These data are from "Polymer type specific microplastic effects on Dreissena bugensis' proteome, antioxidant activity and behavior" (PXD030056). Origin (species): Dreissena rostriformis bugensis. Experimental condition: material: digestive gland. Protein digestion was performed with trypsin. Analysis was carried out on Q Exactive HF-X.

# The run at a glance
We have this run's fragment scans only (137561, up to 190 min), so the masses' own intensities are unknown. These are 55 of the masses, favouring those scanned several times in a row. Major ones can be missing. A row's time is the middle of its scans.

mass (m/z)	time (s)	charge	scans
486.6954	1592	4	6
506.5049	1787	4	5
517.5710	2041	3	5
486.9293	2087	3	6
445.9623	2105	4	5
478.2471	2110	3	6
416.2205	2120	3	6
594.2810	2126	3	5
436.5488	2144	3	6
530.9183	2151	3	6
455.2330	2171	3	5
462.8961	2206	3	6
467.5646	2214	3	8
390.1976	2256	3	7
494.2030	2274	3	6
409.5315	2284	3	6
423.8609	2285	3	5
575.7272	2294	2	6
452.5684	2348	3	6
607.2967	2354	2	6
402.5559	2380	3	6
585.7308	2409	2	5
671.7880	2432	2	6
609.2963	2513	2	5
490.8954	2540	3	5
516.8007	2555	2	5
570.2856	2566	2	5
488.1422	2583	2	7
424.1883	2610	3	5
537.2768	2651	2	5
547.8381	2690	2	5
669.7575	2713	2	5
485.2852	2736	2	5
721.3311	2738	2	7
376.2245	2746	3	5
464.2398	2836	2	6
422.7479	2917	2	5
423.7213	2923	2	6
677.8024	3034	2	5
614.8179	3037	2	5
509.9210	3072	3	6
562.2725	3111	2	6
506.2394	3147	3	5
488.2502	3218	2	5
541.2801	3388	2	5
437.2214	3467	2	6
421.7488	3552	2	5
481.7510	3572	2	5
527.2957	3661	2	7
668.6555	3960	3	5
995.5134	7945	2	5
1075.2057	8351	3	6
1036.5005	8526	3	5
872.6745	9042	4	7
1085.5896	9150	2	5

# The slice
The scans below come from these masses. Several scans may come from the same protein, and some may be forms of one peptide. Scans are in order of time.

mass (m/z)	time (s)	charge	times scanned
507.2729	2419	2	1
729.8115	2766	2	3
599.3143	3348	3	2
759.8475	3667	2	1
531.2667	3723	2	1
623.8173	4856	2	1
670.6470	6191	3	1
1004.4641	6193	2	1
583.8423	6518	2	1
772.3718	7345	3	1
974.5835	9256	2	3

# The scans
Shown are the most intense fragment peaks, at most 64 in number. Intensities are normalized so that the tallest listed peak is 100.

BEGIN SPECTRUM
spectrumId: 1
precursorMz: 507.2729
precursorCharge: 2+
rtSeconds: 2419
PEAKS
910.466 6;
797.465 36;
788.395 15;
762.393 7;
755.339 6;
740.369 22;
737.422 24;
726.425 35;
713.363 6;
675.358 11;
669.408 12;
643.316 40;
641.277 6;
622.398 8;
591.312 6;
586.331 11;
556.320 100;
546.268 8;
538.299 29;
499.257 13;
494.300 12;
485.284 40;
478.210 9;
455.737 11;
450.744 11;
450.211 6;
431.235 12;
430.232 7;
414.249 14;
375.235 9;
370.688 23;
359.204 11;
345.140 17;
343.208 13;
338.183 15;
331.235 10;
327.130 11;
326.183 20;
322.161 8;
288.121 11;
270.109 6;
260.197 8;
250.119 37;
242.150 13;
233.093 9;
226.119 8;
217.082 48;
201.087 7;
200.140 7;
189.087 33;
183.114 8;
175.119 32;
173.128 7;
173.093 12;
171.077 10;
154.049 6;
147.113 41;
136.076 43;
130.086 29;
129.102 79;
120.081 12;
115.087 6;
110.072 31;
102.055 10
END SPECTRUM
Suggested sequence: SEAGIAAAPAR (secure)
Protein: AP complex mu/sigma subunit domain-containing protein (DPMN_027210, A0A9D4RDE9, Dreissena polymorpha)
Marked peaks:
175.119	y1
343.208	y3
414.249	y4
485.284	y5
556.320	y6
669.408	y7
726.425	y8
797.465	y9
217.082	b2
288.121	b3
345.140	b4
326.183	y3-NH3
270.109	b3-H2O
327.130	b4-H2O
189.087	a2
242.150	int(AGI)
102.055	imm. E

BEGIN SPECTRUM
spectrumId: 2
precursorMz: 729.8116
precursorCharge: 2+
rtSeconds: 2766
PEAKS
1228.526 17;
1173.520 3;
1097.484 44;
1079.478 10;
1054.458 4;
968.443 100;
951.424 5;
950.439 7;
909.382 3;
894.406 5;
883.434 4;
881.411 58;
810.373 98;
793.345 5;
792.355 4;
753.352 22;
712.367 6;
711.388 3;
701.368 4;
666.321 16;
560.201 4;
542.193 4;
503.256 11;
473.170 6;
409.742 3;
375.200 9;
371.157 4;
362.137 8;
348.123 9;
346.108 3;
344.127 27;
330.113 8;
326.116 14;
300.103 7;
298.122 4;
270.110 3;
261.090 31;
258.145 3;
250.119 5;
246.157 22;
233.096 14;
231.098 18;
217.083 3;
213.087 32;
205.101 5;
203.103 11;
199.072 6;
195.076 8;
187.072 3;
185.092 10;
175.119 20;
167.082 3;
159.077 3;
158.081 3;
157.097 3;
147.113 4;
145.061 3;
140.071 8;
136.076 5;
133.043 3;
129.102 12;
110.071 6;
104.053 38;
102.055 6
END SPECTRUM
Suggested sequence: ETMESAGSYQEAR (secure)
Protein: Acid ceramidase (DPMN_112154, A0A9D4QQL8, Dreissena polymorpha)
Marked peaks:
175.119	y1
246.157	y2
375.200	y3
503.256	y4
666.321	y5
753.352	y6
810.373	y7
881.411	y8
968.443	y9
1097.484	y10
1228.526	y11
231.098	b2
362.137	b3
793.345	y7-NH3
950.439	y9-H2O
951.424	y9-NH3
1079.478	y10-H2O
213.087	b2-H2O
344.127	b3-H2O
473.170	b4-H2O
560.201	b5-H2O
102.055	a1
203.103	a2
145.061	int(GS)
159.077	int(SA)
199.072	int(ES-H2O)
205.101	int(TM-CO)
217.083	int(ES)
233.096	int(TM)
261.090	int(ME)
330.113	int(MES-H2O)
348.123	int(MES)
104.053	imm. M
136.076	imm. Y

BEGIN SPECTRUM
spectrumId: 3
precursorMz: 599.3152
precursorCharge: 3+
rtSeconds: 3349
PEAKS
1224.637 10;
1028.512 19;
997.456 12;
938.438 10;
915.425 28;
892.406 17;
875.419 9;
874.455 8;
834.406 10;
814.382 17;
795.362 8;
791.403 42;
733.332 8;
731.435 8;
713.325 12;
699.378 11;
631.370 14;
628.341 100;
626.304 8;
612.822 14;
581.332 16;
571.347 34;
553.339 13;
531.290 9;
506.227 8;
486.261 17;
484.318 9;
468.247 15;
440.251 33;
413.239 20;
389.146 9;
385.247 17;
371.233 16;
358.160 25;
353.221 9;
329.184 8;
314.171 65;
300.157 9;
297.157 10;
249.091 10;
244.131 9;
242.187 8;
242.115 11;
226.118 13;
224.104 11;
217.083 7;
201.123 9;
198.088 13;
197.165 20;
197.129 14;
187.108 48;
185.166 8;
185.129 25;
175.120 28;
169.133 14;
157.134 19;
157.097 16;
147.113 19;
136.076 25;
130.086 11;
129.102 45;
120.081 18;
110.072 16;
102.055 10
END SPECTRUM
Suggested sequence: VGSALGSPVLTTSGNHGNK (secure)
Protein: MAM domain-containing protein (DPMN_011703, A0A9D4S236, Dreissena polymorpha)
Marked peaks:
147.113	y1
626.304	y6
713.325	y7
814.382	y8
915.425	y9
1028.512	y10
1224.637	y12
612.822	y12²⁺
157.097	b2
244.131	b3
130.086	y1-NH3
226.118	b3-H2O
297.157	b4-H2O
129.102	a2
224.104	int(GSP-H2O)
242.115	int(GSP)
329.184	int(GSAL)
110.072	imm. H

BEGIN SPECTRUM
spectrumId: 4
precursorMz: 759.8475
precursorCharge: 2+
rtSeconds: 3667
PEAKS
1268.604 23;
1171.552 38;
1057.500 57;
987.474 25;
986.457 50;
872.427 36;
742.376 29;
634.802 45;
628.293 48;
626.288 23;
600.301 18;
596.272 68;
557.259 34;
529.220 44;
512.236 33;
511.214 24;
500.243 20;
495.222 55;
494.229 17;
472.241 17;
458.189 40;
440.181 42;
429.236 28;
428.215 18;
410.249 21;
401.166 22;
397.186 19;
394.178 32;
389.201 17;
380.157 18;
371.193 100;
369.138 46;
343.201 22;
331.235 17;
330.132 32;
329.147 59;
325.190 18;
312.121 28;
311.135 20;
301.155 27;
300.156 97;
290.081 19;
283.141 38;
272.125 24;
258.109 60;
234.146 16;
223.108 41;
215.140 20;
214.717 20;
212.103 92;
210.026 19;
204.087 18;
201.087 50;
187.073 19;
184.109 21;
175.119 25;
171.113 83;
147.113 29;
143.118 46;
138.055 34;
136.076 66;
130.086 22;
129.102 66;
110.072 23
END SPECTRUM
Suggested sequence: YSPNANLYTTC(cam)SK (secure)
Protein: Cleavage stimulation factor 50 kDa subunit (DPMN_159222, A0A9D4ENV2, Dreissena polymorpha)
Marked peaks:
147.113	y1
234.146	y2
394.178	y3
495.222	y4
596.272	y5
872.427	y7
986.457	y8
1057.500	y9
1171.552	y10
1268.604	y11
634.802	y11²⁺
129.102	y1-H2O
130.086	y1-NH3
626.288	y11-NH3²⁺
223.108	a2
283.141	int(PNA)
397.186	int(PNAN)
136.076	imm. Y

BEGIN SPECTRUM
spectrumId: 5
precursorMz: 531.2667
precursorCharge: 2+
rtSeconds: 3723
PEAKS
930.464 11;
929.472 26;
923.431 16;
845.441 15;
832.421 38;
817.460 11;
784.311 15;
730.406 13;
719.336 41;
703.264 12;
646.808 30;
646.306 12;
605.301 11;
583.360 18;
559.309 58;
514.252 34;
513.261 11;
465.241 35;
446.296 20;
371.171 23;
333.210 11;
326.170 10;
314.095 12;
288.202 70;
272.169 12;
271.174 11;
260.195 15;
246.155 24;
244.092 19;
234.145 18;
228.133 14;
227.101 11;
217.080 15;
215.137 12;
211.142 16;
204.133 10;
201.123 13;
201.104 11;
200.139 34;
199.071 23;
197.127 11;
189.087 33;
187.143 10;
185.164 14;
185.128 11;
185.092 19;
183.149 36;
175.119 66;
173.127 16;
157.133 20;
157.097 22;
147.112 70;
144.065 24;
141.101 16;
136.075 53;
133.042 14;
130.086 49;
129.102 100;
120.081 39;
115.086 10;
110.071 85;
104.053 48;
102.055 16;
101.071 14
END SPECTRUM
Suggested sequence: DTDFHSVLK (secure)
Protein: Leucine zipper transcription factor-like protein 1 (DPMN_076467, A0A9D4BNE1, Dreissena polymorpha)
Marked peaks:
147.112	y1
260.195	y2
446.296	y4
583.360	y5
845.441	y7
217.080	b2
703.264	b6
129.102	y1-H2O
130.086	y1-NH3
215.137	y4-NH3²⁺
929.472	y8-NH3
465.241	y8-NH3²⁺
199.071	b2-H2O
314.095	b3-H2O
784.311	b7-H2O
189.087	a2
110.071	imm. H
120.081	imm. F

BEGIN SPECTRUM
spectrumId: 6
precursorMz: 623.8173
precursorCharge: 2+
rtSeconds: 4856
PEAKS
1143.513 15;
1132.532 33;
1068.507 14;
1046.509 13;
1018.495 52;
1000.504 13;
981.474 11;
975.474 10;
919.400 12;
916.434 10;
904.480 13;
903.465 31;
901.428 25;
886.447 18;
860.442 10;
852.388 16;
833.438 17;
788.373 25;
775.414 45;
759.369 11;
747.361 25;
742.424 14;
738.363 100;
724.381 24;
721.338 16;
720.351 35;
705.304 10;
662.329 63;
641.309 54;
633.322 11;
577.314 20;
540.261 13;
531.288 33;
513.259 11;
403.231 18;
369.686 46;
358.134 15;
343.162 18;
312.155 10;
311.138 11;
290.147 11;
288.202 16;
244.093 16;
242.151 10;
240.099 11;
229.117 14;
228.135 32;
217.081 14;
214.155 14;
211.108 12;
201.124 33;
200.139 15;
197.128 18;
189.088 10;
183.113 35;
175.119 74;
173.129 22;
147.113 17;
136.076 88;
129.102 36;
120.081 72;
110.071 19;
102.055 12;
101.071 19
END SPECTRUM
Suggested sequence: LSADISELENR (probable)
Protein: Leucine zipper transcription factor-like protein 1 (DPMN_076467, A0A9D4BNE1, Dreissena polymorpha)
Marked peaks:
175.119	y1
531.288	y4
747.361	y6
860.442	y7
975.474	y8
1046.509	y9
201.124	b2
183.113	b2-H2O
173.129	a2
102.055	imm. E
Looks chimeric with: INDQLMQLDR/2 at m/z 623.32, with b2 228.135, y2 290.147, b3 343.162, y3 403.231, y5 662.329, y6 775.414, y7 903.465, y8 1018.495

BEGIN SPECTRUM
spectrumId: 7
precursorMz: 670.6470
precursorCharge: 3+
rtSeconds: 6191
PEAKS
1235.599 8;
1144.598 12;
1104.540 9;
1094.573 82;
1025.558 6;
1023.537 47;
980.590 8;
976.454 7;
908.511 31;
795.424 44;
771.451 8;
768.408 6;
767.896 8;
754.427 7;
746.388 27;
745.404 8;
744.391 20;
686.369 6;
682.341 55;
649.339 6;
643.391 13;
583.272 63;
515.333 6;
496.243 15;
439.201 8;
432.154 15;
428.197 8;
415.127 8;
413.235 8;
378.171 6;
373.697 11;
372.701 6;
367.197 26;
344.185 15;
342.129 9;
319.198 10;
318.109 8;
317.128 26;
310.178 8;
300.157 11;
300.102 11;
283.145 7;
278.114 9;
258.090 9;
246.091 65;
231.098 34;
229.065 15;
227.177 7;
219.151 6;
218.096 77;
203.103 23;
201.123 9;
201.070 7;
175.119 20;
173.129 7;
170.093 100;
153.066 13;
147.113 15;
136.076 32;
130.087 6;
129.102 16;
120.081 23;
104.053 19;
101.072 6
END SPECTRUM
Suggested sequence: FYQYYPEDMQQQIVR picked at isotope +2 (favoured)
Protein: AP complex mu/sigma subunit domain-containing protein (DPMN_027210, A0A9D4RDE9, Dreissena polymorpha), if the peptide is right
Marked peaks:
175.119	y1
515.333	y4
643.391	y5
771.451	y6
439.201	b3
754.427	y6-NH3
283.145	a2
101.072	imm. Q
104.053	imm. M
120.081	imm. F
136.076	imm. Y

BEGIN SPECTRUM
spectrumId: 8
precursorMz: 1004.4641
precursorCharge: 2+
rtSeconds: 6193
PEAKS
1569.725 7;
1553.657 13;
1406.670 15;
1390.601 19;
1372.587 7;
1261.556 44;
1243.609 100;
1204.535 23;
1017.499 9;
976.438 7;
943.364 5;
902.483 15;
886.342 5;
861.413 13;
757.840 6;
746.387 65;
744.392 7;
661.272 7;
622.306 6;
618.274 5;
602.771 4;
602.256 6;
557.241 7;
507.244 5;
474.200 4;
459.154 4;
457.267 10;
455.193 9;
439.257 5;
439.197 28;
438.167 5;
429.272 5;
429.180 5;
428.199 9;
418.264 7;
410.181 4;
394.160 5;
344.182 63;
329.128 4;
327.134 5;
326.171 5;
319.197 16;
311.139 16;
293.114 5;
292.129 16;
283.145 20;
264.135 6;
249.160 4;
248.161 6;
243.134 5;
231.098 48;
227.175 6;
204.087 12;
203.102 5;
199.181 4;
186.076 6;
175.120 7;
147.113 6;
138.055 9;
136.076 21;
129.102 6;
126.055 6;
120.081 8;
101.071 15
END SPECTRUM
Suggested sequence: FYQYYPEDMQQQIVR (secure)
Protein: AP complex mu/sigma subunit domain-containing protein (DPMN_027210, A0A9D4RDE9, Dreissena polymorpha)
Marked peaks:
175.120	y1
902.483	y7
1017.499	y8
1243.609	y10
622.306	y10²⁺
1406.670	y11
1569.725	y12
311.139	b2
439.197	b3
602.256	b4
283.145	a2
455.193	int(YQY)
101.071	imm. Q
120.081	imm. F
136.076	imm. Y

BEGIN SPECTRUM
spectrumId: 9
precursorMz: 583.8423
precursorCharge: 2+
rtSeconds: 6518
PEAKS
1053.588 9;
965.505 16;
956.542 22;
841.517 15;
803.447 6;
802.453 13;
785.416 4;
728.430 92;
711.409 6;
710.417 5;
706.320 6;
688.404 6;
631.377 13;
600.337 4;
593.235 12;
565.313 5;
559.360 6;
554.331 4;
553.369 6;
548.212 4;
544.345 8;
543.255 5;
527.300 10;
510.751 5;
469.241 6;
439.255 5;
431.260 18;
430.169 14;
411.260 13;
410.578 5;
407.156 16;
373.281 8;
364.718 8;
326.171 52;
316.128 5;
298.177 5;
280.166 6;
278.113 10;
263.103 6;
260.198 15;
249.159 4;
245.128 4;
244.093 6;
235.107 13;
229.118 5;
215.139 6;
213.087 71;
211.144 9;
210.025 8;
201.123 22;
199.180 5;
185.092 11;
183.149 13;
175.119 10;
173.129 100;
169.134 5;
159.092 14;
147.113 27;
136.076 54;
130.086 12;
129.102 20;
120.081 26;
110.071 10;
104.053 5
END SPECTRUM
Suggested sequence: LPDLPSIGNLK (secure)
Protein: AP complex mu/sigma subunit domain-containing protein (DPMN_027210, A0A9D4RDE9, Dreissena polymorpha)
Marked peaks:
147.113	y1
260.198	y2
431.260	y4
544.345	y5
631.377	y6
728.430	y7
364.718	y7²⁺
841.517	y8
956.542	y9
1053.588	y10
527.300	y10²⁺
211.144	b2
326.171	b3
439.255	b4
129.102	y1-H2O
130.086	y1-NH3
710.417	y7-H2O
711.409	y7-NH3
183.149	a2
298.177	a3
411.260	a4
469.241	int(PSIGN)

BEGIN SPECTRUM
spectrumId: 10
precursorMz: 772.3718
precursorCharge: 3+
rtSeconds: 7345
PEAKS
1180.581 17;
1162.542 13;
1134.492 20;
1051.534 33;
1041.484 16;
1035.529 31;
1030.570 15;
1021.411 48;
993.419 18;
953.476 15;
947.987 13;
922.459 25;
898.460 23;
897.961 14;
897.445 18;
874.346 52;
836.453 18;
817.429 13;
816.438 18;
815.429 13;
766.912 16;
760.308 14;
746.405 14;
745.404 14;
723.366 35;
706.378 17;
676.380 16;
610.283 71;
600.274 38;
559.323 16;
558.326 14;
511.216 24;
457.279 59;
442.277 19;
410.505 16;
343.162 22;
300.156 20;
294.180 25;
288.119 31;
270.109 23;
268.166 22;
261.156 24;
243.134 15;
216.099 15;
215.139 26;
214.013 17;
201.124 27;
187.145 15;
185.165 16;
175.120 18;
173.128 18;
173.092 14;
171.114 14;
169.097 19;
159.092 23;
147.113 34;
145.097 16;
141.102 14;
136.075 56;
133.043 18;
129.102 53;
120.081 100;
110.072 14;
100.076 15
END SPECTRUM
Suggested sequence: RDDNVC(cam)NFLEGGTLIGGSDFK picked at isotope +1 (probable)
Protein: AP complex mu/sigma subunit domain-containing protein (DPMN_027210, A0A9D4RDE9, Dreissena polymorpha)
Marked peaks:
147.113	y1
294.180	y2
610.283	y6
723.366	y7
836.453	y8
1051.534	y11
1180.581	y12
600.274	b5
760.308	b6
874.346	b7
1021.411	b8
511.216	b8²⁺
1134.492	b9
129.102	y1-H2O
993.419	a8
216.099	int(GGT)
300.156	int(LEG)
120.081	imm. F
133.043	imm. C(cam)

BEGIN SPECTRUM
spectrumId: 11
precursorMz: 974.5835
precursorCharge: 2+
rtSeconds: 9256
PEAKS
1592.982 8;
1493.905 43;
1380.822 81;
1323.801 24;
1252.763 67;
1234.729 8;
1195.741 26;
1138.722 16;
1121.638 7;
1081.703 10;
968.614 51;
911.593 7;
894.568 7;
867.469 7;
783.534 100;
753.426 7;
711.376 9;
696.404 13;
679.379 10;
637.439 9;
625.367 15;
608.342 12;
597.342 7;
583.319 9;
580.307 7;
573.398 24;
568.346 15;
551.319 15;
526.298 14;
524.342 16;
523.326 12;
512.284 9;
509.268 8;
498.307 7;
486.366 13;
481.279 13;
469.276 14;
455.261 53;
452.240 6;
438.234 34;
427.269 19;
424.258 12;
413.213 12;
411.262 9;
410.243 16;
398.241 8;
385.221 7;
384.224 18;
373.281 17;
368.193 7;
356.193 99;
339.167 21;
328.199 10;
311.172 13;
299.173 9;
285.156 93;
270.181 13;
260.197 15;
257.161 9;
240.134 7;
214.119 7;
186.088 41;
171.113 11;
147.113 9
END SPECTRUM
Suggested sequence: none found

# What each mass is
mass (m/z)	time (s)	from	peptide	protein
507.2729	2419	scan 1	SEAGIAAAPAR	AP complex mu/sigma subunit domain-containing protein (A0A9D4RDE9)
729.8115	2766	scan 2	ETMESAGSYQEAR	Acid ceramidase (A0A9D4QQL8)
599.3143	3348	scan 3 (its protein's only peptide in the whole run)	VGSALGSPVLTTSGNHGNK	MAM domain-containing protein (A0A9D4S236) (rests on one peptide)
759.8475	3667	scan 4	YSPNANLYTTC(cam)SK	Cleavage stimulation factor 50 kDa subunit (A0A9D4ENV2)
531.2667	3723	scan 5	DTDFHSVLK	Leucine zipper transcription factor-like protein 1 (A0A9D4BNE1)
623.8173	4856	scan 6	LSADISELENR	Leucine zipper transcription factor-like protein 1 (A0A9D4BNE1)
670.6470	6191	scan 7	FYQYYPEDMQQQIVR picked at isotope +2 (uncertain)	AP complex mu/sigma subunit domain-containing protein (A0A9D4RDE9), if the peptide is right
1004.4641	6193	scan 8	FYQYYPEDMQQQIVR	AP complex mu/sigma subunit domain-containing protein (A0A9D4RDE9)
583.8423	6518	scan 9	LPDLPSIGNLK	AP complex mu/sigma subunit domain-containing protein (A0A9D4RDE9)
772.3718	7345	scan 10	RDDNVC(cam)NFLEGGTLIGGSDFK picked at isotope +1	AP complex mu/sigma subunit domain-containing protein (A0A9D4RDE9)
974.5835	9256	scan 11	unknown	-

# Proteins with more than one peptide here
- Scans 1, 8, 9 and 10: 4 peptides of AP complex mu/sigma subunit domain-containing protein (DPMN_027210, A0A9D4RDE9, Dreissena polymorpha). These scans cover residues 19-33, 42-62, 150-160 and 179-189 of its 190 residues. Scan 7 may belong here too.
- Scans 5 and 6: 2 peptides of Leucine zipper transcription factor-like protein 1 (DPMN_076467, A0A9D4BNE1, Dreissena polymorpha). These scans cover residues 99-109 and 129-137 of its 305 residues.